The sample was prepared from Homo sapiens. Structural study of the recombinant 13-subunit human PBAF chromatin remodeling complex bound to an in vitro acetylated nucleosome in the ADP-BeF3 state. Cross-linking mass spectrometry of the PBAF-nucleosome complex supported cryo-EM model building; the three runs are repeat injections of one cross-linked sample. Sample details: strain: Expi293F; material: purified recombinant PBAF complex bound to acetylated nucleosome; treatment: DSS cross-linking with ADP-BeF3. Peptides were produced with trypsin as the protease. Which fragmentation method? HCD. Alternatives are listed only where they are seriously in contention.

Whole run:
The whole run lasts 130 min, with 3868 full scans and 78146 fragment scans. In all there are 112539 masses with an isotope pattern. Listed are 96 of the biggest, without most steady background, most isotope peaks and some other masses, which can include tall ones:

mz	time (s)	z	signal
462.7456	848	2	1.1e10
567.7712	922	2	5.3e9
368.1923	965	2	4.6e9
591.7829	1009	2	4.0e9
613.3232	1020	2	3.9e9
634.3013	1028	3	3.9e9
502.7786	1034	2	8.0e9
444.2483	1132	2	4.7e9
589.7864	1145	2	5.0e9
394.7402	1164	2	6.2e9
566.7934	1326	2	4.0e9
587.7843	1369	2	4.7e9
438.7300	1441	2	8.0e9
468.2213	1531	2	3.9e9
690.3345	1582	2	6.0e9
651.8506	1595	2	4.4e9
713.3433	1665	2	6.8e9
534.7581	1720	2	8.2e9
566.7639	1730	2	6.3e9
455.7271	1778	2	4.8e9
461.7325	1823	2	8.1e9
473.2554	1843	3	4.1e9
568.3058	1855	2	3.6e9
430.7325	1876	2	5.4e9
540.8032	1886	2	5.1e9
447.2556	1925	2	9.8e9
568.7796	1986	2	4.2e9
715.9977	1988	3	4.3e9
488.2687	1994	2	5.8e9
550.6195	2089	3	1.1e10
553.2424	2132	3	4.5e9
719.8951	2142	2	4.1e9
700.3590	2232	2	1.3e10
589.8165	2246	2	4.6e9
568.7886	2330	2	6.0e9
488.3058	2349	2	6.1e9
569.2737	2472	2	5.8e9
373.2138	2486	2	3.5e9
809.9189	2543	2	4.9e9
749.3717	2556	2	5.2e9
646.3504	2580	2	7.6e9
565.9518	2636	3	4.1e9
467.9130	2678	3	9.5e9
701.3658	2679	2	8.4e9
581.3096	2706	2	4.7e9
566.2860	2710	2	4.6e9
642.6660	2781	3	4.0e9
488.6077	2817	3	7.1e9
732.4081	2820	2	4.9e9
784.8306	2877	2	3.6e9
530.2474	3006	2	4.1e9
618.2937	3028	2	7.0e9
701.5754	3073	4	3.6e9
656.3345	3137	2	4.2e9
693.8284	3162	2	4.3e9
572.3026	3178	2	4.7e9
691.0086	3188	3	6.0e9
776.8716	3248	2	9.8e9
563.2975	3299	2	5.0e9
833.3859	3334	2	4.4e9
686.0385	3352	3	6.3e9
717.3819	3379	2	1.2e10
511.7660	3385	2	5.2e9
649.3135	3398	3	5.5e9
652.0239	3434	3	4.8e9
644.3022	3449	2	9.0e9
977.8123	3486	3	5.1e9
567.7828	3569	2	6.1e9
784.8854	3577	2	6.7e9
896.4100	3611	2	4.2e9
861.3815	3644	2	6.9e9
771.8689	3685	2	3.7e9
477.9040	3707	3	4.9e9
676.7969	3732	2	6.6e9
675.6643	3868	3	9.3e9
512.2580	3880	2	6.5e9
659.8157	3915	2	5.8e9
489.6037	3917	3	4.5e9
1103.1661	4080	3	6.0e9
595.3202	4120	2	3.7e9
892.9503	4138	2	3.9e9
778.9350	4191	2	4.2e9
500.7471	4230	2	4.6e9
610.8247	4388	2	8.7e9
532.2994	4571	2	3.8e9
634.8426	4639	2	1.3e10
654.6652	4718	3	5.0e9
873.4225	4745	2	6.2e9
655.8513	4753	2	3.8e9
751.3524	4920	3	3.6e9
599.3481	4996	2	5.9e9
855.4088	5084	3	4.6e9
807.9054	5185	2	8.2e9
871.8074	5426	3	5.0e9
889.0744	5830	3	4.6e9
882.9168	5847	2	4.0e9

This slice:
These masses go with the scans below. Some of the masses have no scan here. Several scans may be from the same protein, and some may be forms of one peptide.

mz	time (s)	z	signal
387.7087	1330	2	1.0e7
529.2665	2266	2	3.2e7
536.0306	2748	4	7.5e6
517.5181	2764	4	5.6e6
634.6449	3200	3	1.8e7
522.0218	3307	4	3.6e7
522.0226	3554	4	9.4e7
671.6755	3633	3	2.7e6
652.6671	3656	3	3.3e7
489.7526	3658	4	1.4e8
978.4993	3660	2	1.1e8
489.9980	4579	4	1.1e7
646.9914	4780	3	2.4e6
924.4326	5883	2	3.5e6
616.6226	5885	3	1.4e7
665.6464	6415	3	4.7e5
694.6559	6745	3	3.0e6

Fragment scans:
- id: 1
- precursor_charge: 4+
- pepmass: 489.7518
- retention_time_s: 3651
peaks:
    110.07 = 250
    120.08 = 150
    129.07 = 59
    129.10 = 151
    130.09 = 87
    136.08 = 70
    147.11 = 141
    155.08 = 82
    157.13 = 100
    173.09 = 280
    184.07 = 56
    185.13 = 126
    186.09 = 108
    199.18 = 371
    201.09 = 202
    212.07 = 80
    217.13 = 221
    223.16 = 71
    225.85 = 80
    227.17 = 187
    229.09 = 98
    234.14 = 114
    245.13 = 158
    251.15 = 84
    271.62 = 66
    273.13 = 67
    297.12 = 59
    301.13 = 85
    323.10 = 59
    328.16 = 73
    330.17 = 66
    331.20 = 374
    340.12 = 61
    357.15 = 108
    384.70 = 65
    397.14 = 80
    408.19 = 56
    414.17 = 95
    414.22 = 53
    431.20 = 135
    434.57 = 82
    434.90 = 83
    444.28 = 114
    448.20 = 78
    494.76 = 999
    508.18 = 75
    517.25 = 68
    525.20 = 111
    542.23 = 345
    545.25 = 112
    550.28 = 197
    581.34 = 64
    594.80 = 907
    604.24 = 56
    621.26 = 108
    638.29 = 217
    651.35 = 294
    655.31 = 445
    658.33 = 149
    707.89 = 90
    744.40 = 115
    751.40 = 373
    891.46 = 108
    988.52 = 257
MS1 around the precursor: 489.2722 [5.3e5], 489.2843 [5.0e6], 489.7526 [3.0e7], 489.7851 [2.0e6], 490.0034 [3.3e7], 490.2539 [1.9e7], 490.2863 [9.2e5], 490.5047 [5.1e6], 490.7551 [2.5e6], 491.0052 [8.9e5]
Match: NNQGQLIAEPFYHLPSK (prob. 0.99)
Assigned peaks:
494.76  y8++
594.80  y10++
655.31  b6+
331.20  y3+
199.18  internal LI-CO
542.23  b5+
651.35  y11++
173.09  internal AE-CO
988.52  y8+
110.07  imm(H)
217.13  internal PF-CO
638.29  b6-NH3+
201.09  internal AE
550.28  y9-H2O++
227.17  internal LI
245.13  internal PF
129.10  y1-H2O+
120.08  imm(F)
658.33  internal PFYHL
147.11  y1+
185.13  internal IA
744.40  y6+
444.28  y4+
234.14  y2+
545.25  internal PFYH
525.20  b5-NH3+
891.46  y7+
186.09  internal QG
357.15  b3+
157.13  internal IA-CO
229.09  b2+
414.17  b4+
707.89  y12++
130.09  y1-NH3+
301.13  internal YH
251.15  internal HL
434.90  y11+++ isotope
434.57  y11+++
212.07  b2-NH3+
397.14  b4-NH3+
448.20  internal FYH
223.16  internal HL-CO
136.08  imm(Y)
273.13  internal YH-CO
581.34  y5+
340.12  b3-NH3+
408.19  internal PFY

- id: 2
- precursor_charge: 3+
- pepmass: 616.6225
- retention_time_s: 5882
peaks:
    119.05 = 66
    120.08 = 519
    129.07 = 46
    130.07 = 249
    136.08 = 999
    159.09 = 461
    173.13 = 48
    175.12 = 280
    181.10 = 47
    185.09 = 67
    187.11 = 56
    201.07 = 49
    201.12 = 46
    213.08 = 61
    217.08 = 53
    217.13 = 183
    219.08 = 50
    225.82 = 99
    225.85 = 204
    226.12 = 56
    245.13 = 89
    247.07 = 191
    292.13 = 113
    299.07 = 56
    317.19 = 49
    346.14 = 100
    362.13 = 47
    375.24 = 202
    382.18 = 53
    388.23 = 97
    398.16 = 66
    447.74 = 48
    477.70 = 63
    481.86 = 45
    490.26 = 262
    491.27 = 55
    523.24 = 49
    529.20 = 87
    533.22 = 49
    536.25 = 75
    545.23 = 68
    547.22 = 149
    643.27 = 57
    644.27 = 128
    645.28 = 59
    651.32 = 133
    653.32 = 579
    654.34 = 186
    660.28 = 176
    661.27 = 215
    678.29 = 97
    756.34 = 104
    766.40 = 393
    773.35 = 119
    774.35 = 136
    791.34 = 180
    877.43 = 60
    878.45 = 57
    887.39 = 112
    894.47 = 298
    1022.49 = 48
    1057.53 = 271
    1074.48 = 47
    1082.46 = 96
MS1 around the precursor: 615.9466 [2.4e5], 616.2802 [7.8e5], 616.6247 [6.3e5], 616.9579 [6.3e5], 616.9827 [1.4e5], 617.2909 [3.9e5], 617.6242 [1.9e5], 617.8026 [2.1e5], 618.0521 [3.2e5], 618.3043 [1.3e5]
Match: MDVSNPFYQLYDTVR (prob. 0.99)
Assigned peaks:
136.08  imm(Y)
653.32  y5+
120.08  imm(F)
766.40  y6+
894.47  y7+
175.12  y1+
1057.53  y8+
490.26  y4+
375.24  y3+
247.07  b2+
217.13  internal PF-CO
791.34  b7+
547.22  b5+
651.32  y10++
644.27  b6+
292.13  internal YQ
346.14  b3+
1082.46  b9+
245.13  internal PF
529.20  b5-H2O+
877.43  y7-NH3+
187.11  internal VS
217.08  internal DT
219.08  a2+
173.13  internal TV-CO
447.74  y7++
201.12  internal TV

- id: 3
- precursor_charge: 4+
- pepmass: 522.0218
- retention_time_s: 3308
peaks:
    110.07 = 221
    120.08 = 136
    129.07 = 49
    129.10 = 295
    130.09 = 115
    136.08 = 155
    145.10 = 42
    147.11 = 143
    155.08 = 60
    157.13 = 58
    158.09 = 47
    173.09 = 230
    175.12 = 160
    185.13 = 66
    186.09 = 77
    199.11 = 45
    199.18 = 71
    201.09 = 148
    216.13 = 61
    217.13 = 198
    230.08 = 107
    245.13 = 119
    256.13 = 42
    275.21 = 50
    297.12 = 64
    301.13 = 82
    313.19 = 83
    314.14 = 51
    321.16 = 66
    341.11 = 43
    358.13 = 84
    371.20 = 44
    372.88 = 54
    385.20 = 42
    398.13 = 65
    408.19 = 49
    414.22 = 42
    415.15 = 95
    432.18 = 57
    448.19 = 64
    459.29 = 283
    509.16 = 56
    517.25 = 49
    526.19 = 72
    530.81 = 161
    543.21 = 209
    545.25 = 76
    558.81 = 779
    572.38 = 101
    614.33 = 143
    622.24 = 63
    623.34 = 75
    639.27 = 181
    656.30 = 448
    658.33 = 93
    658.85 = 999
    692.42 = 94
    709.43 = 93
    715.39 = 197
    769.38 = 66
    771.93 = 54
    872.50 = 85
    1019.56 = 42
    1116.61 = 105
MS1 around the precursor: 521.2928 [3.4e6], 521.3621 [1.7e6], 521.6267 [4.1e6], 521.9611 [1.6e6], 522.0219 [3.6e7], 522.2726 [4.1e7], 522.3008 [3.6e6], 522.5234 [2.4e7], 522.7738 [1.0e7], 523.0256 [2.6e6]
Match: NN[Deamidated]QGQLIAEPFYHLPSKK (prob. 0.90); or N[Deamidated]NQGQLIAEPFYHLPSKK (prob. 0.10)
These differ only in where the modification sits.
Assigned peaks for the leading candidate:
658.85  y11++
558.81  y9++
656.30  b6+
129.10  y1-H2O+
459.29  y4+
173.09  internal AE-CO
110.07  imm(H)
543.21  b5+
217.13  internal PF-CO
715.39  y12++
639.27  b6-NH3+
136.08  imm(Y)
201.09  internal AE
147.11  y1+
614.33  y10-H2O++
120.08  imm(F)
245.13  internal PF
130.09  y1-NH3+
230.08  b2+
1116.61  y9+
572.38  y5+
415.15  b4+
709.43  y6+
872.50  y7+
358.13  b3+
313.19  internal PSK
301.13  internal YH
186.09  internal QG
545.25  internal PFYH
623.34  y10++
526.19  b5-NH3+
185.13  internal IA
769.38  b7+
398.13  b4-NH3+
448.19  internal FYH
216.13  internal SK
157.13  internal IA-CO
372.88  y9+++
771.93  y13++
275.21  y2+
408.19  internal PFY
158.09  internal QG-CO
341.11  b3-NH3+
1019.56  y8+

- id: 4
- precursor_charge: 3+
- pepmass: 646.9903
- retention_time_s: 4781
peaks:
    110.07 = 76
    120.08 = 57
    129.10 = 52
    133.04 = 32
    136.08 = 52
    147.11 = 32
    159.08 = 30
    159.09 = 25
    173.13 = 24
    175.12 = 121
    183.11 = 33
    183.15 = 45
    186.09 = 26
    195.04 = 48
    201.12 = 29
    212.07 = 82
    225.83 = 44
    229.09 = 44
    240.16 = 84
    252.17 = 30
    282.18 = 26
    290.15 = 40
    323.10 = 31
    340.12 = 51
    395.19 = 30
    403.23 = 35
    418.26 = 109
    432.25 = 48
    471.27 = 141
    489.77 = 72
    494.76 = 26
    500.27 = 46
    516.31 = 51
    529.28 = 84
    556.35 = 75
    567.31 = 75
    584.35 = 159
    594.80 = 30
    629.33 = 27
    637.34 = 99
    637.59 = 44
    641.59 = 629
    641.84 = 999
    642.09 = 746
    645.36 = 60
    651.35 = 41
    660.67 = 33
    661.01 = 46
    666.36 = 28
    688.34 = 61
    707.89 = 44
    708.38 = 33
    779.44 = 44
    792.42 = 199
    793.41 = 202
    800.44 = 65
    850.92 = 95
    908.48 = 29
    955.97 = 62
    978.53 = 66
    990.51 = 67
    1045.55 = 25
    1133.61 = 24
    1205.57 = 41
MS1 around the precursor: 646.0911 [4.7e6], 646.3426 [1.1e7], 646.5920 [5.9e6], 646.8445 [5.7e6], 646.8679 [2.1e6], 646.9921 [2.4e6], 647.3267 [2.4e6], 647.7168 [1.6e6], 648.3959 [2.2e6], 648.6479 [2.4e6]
Match: N[Ammonia-loss]NQGQLIAEPFYHLPSK (prob. 0.15); or NN[Ammonia-loss]QGQLIAEPFYHLPSK (prob. 0.15); or NNQ[Ammonia-loss]GQLIAEPFYHLPSK (prob. 0.05)
These differ only in where the modification sits.
Assigned peaks for the leading candidate:
212.07  b2+
110.07  imm(H)
800.44  y14++
120.08  imm(F)
136.08  imm(Y)
129.10  y1-H2O+
340.12  b3+
195.04  b2-NH3+
707.89  y12++
651.35  y11++
147.11  y1+
323.10  b3-NH3+
594.80  y10++
494.76  y8++

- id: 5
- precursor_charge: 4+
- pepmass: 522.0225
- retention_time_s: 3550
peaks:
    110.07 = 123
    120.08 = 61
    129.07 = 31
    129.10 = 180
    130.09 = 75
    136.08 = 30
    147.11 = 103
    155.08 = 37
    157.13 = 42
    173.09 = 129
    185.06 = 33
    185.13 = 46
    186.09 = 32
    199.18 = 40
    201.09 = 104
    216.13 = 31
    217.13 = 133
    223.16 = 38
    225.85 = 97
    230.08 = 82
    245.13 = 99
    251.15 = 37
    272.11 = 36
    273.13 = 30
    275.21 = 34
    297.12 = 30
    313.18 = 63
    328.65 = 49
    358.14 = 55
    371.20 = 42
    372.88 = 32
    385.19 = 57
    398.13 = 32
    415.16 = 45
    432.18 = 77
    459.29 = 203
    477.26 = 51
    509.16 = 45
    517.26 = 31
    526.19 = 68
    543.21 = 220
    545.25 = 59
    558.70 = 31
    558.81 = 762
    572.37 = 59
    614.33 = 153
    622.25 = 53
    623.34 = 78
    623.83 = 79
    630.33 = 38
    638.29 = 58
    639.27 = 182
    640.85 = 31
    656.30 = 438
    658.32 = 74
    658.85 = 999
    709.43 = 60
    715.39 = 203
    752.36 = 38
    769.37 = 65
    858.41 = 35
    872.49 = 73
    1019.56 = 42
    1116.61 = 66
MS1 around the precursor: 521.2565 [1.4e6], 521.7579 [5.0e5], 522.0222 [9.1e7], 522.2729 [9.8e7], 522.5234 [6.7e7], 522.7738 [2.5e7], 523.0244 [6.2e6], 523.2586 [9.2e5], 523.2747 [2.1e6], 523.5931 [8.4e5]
The same precursor as scan 3, but 4 min later. The peaks in common include that scan's y7+, y8+, y9+, y9++, y9+++, y10++, y11++ and y12++.
Match: NN[Deamidated]QGQLIAEPFYHLPSKK (prob. 0.80); or N[Deamidated]NQGQLIAEPFYHLPSKK (prob. 0.20)
These differ only in where the modification sits.
Assigned peaks for the leading candidate:
658.85  y11++
558.81  y9++
656.30  b6+
543.21  b5+
715.39  y12++
459.29  y4+
639.27  b6-NH3+
129.10  y1-H2O+
614.33  y10-H2O++
217.13  internal PF-CO
173.09  internal AE-CO
110.07  imm(H)
201.09  internal AE
147.11  y1+
245.13  internal PF
230.08  b2+
623.34  y10++
130.09  y1-NH3+
872.49  y7+
526.19  b5-NH3+
1116.61  y9+
313.18  internal PSK
120.08  imm(F)
709.43  y6+
572.37  y5+
545.25  internal PFYH
638.29  b6-H2O+
358.14  b3+
477.26  y12+++
185.13  internal IA
415.16  b4+
157.13  internal IA-CO
1019.56  y8+
752.36  b7-NH3+
223.16  internal HL-CO
251.15  internal HL
275.21  y2+
186.09  internal QG
372.88  y9+++
398.13  b4-NH3+
216.13  internal SK
136.08  imm(Y)

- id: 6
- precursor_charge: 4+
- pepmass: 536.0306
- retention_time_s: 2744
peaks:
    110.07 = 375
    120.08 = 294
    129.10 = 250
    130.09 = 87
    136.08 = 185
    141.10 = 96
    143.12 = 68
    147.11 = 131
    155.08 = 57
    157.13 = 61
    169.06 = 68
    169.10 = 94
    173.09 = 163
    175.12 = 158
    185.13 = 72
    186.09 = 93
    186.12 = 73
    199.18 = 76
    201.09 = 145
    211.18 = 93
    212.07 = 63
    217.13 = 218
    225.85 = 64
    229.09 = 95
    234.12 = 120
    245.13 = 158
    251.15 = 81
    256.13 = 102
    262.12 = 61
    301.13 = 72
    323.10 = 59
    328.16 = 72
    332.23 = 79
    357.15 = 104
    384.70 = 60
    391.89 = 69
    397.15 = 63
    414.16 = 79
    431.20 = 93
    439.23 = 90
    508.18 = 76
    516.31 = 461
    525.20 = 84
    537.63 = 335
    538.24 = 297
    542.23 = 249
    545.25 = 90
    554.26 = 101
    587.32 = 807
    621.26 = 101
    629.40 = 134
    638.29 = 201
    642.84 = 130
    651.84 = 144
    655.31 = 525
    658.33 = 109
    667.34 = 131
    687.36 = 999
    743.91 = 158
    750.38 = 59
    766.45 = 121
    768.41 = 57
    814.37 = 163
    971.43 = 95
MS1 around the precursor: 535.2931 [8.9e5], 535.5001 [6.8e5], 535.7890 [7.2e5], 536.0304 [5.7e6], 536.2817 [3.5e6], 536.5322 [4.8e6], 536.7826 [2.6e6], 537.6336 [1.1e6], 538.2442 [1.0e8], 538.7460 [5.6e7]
Relative to scan 1, this peptide measures about 185.12 Da heavier. Shared peaks include scan 1's b2+, b3+, b5+, b6+ and y1+. Shifted by that mass, divided by the ion's charge: that scan's y3+ to 516.31 (y4+ here), y4+ to 629.40 (y5+ here), y5+ to 766.45 (y6+ here), y8++ to 587.32 (y9++ here), y10++ to 687.36 (y11++ here).
Match: NNQGQLIAEPFYHLPSK[Carbamidomethyl]K (prob. 0.90)
Assigned peaks:
687.36  y11++
587.32  y9++
655.31  b6+
516.31  y4+
110.07  imm(H)
120.08  imm(F)
129.10  y1-H2O+
542.23  b5+
217.13  internal PF-CO
638.29  b6-NH3+
136.08  imm(Y)
173.09  internal AE-CO
743.91  y12++
245.13  internal PF
201.09  internal AE
651.84  y10++
629.40  y5+
147.11  y1+
642.84  y10-H2O++
766.45  y6+
658.33  internal PFYHL
357.15  b3+
229.09  b2+
186.09  internal QG
545.25  internal PFYH
130.09  y1-NH3+
525.20  b5-NH3+
251.15  internal HL
332.23  y2+
301.13  internal YH
185.13  internal IA
391.89  y9+++
397.15  b4-NH3+
212.07  b2-NH3+
157.13  internal IA-CO
750.38  b7-H2O+
768.41  b7+

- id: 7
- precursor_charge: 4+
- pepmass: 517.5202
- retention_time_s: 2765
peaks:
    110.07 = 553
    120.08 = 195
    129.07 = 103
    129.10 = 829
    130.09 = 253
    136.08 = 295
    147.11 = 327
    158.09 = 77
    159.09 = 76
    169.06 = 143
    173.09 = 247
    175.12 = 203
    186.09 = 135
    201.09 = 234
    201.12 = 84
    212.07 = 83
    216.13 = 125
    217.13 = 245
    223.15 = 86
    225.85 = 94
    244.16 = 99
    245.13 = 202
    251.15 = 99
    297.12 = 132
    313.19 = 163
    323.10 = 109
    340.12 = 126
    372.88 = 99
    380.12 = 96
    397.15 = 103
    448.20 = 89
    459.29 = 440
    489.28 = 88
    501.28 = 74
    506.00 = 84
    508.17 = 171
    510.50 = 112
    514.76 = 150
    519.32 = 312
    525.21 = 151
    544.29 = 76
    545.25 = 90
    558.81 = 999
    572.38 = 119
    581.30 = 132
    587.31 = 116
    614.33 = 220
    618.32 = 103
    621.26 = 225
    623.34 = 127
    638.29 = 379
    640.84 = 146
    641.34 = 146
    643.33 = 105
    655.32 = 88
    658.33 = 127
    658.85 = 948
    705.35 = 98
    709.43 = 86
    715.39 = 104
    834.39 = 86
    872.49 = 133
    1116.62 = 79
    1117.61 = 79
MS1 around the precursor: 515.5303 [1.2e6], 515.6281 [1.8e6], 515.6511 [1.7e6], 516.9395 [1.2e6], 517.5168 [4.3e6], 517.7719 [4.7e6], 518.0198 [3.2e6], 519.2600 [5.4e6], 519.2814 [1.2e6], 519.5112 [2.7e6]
Match: N[Ammonia-loss]NQGQLIAEPFYHLPSKK (prob. 0.30); or NN[Ammonia-loss]QGQLIAEPFYHLPSKK (prob. 0.30); or NNQ[Ammonia-loss]GQLIAEPFYHLPSKK (prob. 0.10)
These differ only in where the modification sits.
Assigned peaks for the leading candidate:
558.81  y9++
658.85  y11++
129.10  y1-H2O+
110.07  imm(H)
459.29  y4+
638.29  b6+
147.11  y1+
136.08  imm(Y)
130.09  y1-NH3+
173.09  internal AE-CO
217.13  internal PF-CO
201.09  internal AE
621.26  b6-NH3+
614.33  y10-H2O++
245.13  internal PF
120.08  imm(F)
508.17  b5-NH3+
313.19  internal PSK
525.21  b5+
186.09  internal QG
872.49  y7+
658.33  internal PFYHL
623.34  y10++
340.12  b3+
216.13  internal SK
572.38  y5+
323.10  b3-NH3+
715.39  y12++
397.15  b4+
251.15  internal HL
372.88  y9+++
380.12  b4-NH3+
545.25  internal PFYH
448.20  internal FYH
709.43  y6+
223.15  internal HL-CO
212.07  b2+
1117.61  y9+ isotope
1116.62  y9+
158.09  internal QG-CO
501.28  y8-H2O++

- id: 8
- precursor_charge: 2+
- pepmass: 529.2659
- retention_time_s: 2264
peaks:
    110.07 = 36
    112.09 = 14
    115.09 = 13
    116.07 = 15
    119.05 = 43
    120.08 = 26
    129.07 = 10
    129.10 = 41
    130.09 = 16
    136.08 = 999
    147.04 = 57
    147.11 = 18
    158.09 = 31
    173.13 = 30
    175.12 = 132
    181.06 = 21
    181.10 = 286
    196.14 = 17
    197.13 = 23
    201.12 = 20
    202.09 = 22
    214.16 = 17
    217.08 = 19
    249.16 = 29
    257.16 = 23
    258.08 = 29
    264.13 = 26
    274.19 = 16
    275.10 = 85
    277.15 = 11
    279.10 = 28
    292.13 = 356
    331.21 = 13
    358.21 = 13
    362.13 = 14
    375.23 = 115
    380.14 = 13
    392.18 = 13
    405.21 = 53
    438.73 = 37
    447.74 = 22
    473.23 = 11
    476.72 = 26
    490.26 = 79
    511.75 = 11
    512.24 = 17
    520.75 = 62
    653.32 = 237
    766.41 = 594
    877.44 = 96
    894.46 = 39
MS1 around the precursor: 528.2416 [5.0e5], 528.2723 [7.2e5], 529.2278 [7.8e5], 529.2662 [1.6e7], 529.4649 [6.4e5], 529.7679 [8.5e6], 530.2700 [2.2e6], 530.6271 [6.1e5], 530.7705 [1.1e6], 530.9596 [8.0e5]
Against scan 2, this peptide measures about 790.33 Da lighter. Recurring here: scan 2's y1+, y3+, y4+, y5+, y6+, y7+ and y7++. Shifted by that mass: that scan's b9+ to 292.13 (b2+ here).
Match: YQLYDTVR (prob. 0.99)
Assigned peaks:
136.08  imm(Y)
766.41  y6+
292.13  b2+
653.32  y5+
175.12  y1+
375.23  y3+
877.44  y7-NH3+
275.10  b2-NH3+
490.26  y4+
520.75  prec-NH3++
405.21  b3+
894.46  y7+
438.73  y7-H2O++
158.09  y1-NH3+
173.13  internal TV-CO
249.16  internal LY-CO
279.10  internal YD
264.13  a2+
257.16  y2-NH3+
447.74  y7++
201.12  internal TV
217.08  internal DT
274.19  y2+
362.13  internal YDT-H2O
112.09  imm(R-NH3)
380.14  internal YDT
358.21  y3-NH3+
392.18  internal LYD
473.23  y4-NH3+
277.15  internal LY

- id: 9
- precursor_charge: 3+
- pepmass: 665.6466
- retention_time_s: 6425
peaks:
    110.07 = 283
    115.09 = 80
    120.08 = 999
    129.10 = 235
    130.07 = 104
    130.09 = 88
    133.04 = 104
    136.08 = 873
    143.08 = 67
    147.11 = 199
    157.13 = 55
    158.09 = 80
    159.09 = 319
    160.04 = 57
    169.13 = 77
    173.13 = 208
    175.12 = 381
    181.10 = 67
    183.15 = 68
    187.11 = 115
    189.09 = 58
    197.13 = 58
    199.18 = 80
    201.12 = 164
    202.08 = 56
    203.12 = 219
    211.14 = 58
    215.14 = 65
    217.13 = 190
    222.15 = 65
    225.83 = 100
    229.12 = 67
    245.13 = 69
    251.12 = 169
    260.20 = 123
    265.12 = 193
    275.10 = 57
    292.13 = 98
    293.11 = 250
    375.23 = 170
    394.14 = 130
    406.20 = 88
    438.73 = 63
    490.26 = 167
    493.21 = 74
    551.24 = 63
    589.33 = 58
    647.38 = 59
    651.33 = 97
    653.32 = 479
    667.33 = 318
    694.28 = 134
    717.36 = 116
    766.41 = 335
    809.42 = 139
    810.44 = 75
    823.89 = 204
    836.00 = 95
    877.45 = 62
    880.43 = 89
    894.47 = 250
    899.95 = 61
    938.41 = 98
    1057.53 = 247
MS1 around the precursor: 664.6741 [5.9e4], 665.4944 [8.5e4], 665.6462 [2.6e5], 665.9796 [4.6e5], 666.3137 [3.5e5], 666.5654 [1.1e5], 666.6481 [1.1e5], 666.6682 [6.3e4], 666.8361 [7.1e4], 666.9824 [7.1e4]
Against scan 2, the neutral mass is about 147.07 Da heavier. Shared peaks include scan 2's y1+, y3+, y4+, y5+, y6+, y7+, y8+ and y10++. Moved by the same mass: that scan's b2+ to 394.14 (b3+ here), b3+ to 493.21 (b4+ here), b7+ to 938.41 (b8+ here).
Match: FMDVSNPFYQLYDTVR (prob. 0.99)
Assigned peaks:
120.08  imm(F)
136.08  imm(Y)
653.32  y5+
175.12  y1+
766.41  y6+
894.47  y7+
1057.53  y8+
173.13  internal TV-CO
217.13  internal PF-CO
375.23  y3+
251.12  a2+
490.26  y4+
201.12  internal TV
694.28  b6+
394.14  b3+
187.11  internal VS
292.13  internal YQ
938.41  b8+
651.33  y10++
158.09  y1-NH3+
493.21  b4+
245.13  internal PF
438.73  y7-H2O++
877.45  y7-NH3+
202.08  internal SN

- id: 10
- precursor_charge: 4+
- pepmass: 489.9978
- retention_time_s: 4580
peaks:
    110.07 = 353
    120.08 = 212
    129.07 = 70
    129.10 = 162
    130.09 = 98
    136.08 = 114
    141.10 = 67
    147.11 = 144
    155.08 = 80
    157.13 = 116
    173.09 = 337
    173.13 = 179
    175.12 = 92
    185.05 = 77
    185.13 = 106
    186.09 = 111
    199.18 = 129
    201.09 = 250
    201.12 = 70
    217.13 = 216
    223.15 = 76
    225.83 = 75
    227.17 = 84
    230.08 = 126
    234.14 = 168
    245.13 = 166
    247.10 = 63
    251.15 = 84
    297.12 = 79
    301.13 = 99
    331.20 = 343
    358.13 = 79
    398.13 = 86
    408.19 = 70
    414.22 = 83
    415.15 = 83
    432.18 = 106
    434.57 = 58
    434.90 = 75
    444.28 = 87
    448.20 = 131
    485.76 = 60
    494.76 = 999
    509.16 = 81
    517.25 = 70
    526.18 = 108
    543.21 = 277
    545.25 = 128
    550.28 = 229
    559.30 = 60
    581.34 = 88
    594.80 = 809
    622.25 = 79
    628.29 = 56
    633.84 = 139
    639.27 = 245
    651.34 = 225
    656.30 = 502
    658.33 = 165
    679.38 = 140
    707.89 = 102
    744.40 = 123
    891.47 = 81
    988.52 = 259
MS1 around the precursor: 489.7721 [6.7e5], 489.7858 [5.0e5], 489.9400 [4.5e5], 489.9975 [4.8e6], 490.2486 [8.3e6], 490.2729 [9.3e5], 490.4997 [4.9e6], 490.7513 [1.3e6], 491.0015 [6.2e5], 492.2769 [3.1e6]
Relative to scan 1, the neutral mass is about 0.98 Da heavier. The peaks in common include scan 1's y6+, y7+, y8+, y8++, y10++, y11++, y11+++ and y12++. Moved by the same mass: that scan's b2+ to 230.08, b3+ to 358.13, b5+ to 543.21, b6+ to 656.30.
Match: NN[Deamidated]QGQLIAEPFYHLPSK (prob. 0.80); or N[Deamidated]NQGQLIAEPFYHLPSK (prob. 0.15)
These differ only in where the modification sits.
Assigned peaks for the leading candidate:
494.76  y8++
594.80  y10++
656.30  b6+
110.07  imm(H)
331.20  y3+
173.09  internal AE-CO
543.21  b5+
988.52  y8+
201.09  internal AE
639.27  b6-NH3+
550.28  y9-H2O++
651.34  y11++
217.13  internal PF-CO
120.08  imm(F)
234.14  y2+
245.13  internal PF
658.33  internal PFYHL
129.10  y1-H2O+
147.11  y1+
448.20  internal FYH
199.18  internal LI-CO
545.25  internal PFYH
230.08  b2+
744.40  y6+
157.13  internal IA-CO
136.08  imm(Y)
186.09  internal QG
526.18  b5-NH3+
185.13  internal IA
707.89  y12++
301.13  internal YH
130.09  y1-NH3+
581.34  y5+
444.28  y4+
398.13  b4-NH3+
251.15  internal HL
227.17  internal LI
414.22  internal YHL
891.47  y7+
358.13  b3+
223.15  internal HL-CO
434.90  y11+++ isotope
408.19  internal PFY
485.76  y8-H2O++
434.57  y11+++

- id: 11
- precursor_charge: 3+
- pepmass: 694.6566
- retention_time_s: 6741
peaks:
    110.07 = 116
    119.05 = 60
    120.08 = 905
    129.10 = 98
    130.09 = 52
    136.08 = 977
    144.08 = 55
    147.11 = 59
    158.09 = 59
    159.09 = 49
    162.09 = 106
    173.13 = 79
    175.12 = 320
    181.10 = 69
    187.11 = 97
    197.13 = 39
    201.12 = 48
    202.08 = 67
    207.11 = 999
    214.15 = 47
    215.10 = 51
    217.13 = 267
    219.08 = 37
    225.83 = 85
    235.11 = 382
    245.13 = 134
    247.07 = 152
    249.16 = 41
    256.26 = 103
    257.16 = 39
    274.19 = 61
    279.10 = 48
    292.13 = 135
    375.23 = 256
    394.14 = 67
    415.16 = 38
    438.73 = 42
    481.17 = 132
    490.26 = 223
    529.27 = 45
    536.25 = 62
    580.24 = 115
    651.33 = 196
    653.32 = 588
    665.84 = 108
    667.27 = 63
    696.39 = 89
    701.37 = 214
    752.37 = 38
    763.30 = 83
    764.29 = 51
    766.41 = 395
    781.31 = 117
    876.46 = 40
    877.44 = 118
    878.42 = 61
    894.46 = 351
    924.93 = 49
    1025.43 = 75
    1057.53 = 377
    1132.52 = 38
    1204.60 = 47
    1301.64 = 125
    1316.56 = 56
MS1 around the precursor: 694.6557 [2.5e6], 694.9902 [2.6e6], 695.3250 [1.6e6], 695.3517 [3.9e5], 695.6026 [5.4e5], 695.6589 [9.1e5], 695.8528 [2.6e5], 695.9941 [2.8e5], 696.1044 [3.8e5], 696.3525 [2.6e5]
Compared with scan 9, this peptide measures about 87.03 Da heavier. Shared peaks include that scan's y1+, y3+, y4+, y5+, y6+, y7+, y8+ and y10++. Shifted by that mass: that scan's b3+ to 481.17 (b4+ here), b4+ to 580.24 (b5+ here), b6+ to 781.31 (b7+ here), b8+ to 1025.43 (b9+ here).
Match: SFMDVSNPFYQLYDTVR (prob. 0.99)
Assigned peaks:
207.11  a2+
136.08  imm(Y)
120.08  imm(F)
653.32  y5+
766.41  y6+
235.11  b2+
1057.53  y8+
894.46  y7+
175.12  y1+
217.13  internal PF-CO
375.23  y3+
490.26  y4+
651.33  y10++
247.07  internal MD
292.13  internal YQ
245.13  internal PF
481.17  b4+
1301.64  y10+
877.44  y7-NH3+
781.31  b7+
580.24  b5+
187.11  internal VS
763.30  b7-H2O+
173.13  internal TV-CO
1025.43  b9+
202.08  internal SN
394.14  internal FMD
667.27  b6+
536.25  internal PFYQ
274.19  y2+
158.09  y1-NH3+
1316.56  b11+
215.10  internal DV
764.29  b7-NH3+
279.10  internal YD
201.12  internal TV
1204.60  y9+
529.27  y8++
438.73  y7-H2O++
876.46  y7-H2O+
257.16  y2-NH3+
219.08  internal MD-CO

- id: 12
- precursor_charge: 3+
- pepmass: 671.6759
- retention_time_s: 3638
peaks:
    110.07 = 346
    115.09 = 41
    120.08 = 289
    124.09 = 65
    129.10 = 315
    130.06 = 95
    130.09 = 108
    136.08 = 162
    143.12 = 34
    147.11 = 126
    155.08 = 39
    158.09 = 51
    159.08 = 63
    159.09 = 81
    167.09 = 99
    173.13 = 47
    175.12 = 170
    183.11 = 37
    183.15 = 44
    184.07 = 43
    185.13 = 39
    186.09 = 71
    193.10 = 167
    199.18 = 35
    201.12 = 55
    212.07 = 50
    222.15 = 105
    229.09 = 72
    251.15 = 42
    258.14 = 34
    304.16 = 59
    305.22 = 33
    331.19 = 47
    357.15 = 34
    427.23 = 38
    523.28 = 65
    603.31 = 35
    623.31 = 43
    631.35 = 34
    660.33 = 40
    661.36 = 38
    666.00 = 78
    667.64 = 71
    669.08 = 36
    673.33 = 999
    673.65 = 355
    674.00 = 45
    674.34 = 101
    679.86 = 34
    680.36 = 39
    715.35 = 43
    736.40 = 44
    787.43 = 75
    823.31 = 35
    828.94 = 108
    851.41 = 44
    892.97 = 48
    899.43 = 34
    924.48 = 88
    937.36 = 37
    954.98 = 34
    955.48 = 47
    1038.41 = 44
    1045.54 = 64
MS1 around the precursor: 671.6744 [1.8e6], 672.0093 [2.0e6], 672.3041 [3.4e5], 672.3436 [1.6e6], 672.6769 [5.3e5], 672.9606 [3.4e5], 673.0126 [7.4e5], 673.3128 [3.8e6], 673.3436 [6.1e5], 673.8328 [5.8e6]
Relative to scan 1, this peptide measures about 57.03 Da heavier. Recurring here: that scan's b2+, b3+, y1+ and y3+. Moved by the same mass, divided by the ion's charge: scan 1's y8+ to 1045.54, y8++ to 523.28, y10++ to 623.31, y11++ to 679.86, y12++ to 736.40.
Match: NNQGQLIAEPFYH[Carbamidomethyl]LPSK (prob. 0.70)
Assigned peaks:
110.07  imm(H)
129.10  y1-H2O+
120.08  imm(F)
136.08  imm(Y)
147.11  y1+
130.09  y1-NH3+
828.94  y14++
666.00  prec-NH3+++
229.09  b2+
523.28  y8++
1045.54  y8+
212.07  b2-NH3+
892.97  y15++
331.19  y3+
736.40  y12++
623.31  y10++
715.35  internal PFYH[Carbamidomethyl]L
680.36  y11++ isotope
427.23  internal QGQL
357.15  b3+
679.86  y11++

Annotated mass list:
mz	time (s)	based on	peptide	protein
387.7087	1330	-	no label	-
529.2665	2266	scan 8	YQLYDTVR	PBRM1
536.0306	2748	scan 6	NNQGQLIAEPFYHLPSK[Carbamidomethyl]K	PBRM1
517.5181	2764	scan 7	N[Ammonia-loss]NQGQLIAEPFYHLPSKK (only a guess)	PBRM1, if the peptide is right
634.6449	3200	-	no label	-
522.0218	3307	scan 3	NN[Deamidated]QGQLIAEPFYHLPSKK (site uncertain)	PBRM1
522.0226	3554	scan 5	NN[Deamidated]QGQLIAEPFYHLPSKK (site uncertain)	PBRM1
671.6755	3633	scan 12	NNQGQLIAEPFYH[Carbamidomethyl]LPSK (uncertain)	PBRM1, if the peptide is right
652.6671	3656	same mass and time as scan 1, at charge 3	NNQGQLIAEPFYHLPSK	PBRM1
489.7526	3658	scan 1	NNQGQLIAEPFYHLPSK	PBRM1
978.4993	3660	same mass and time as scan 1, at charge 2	NNQGQLIAEPFYHLPSK	PBRM1
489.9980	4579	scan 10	NN[Deamidated]QGQLIAEPFYHLPSK (site uncertain)	PBRM1
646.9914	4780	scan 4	N[Ammonia-loss]NQGQLIAEPFYHLPSK (only a guess)	PBRM1, if the peptide is right
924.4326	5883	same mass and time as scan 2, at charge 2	MDVSNPFYQLYDTVR	PBRM1
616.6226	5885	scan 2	MDVSNPFYQLYDTVR	PBRM1
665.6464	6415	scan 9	FMDVSNPFYQLYDTVR	PBRM1
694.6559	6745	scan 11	SFMDVSNPFYQLYDTVR	PBRM1

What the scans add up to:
- Scans 1, 2, 3, 5, 6, 8, 9, 10 and 11: 6 peptides of Protein polybromo-1 (PBRM1, Q86U86). These scans cover residues 378-394 and 398-415 of its 1689 residues. Scans 4, 7 and 12 may belong here too.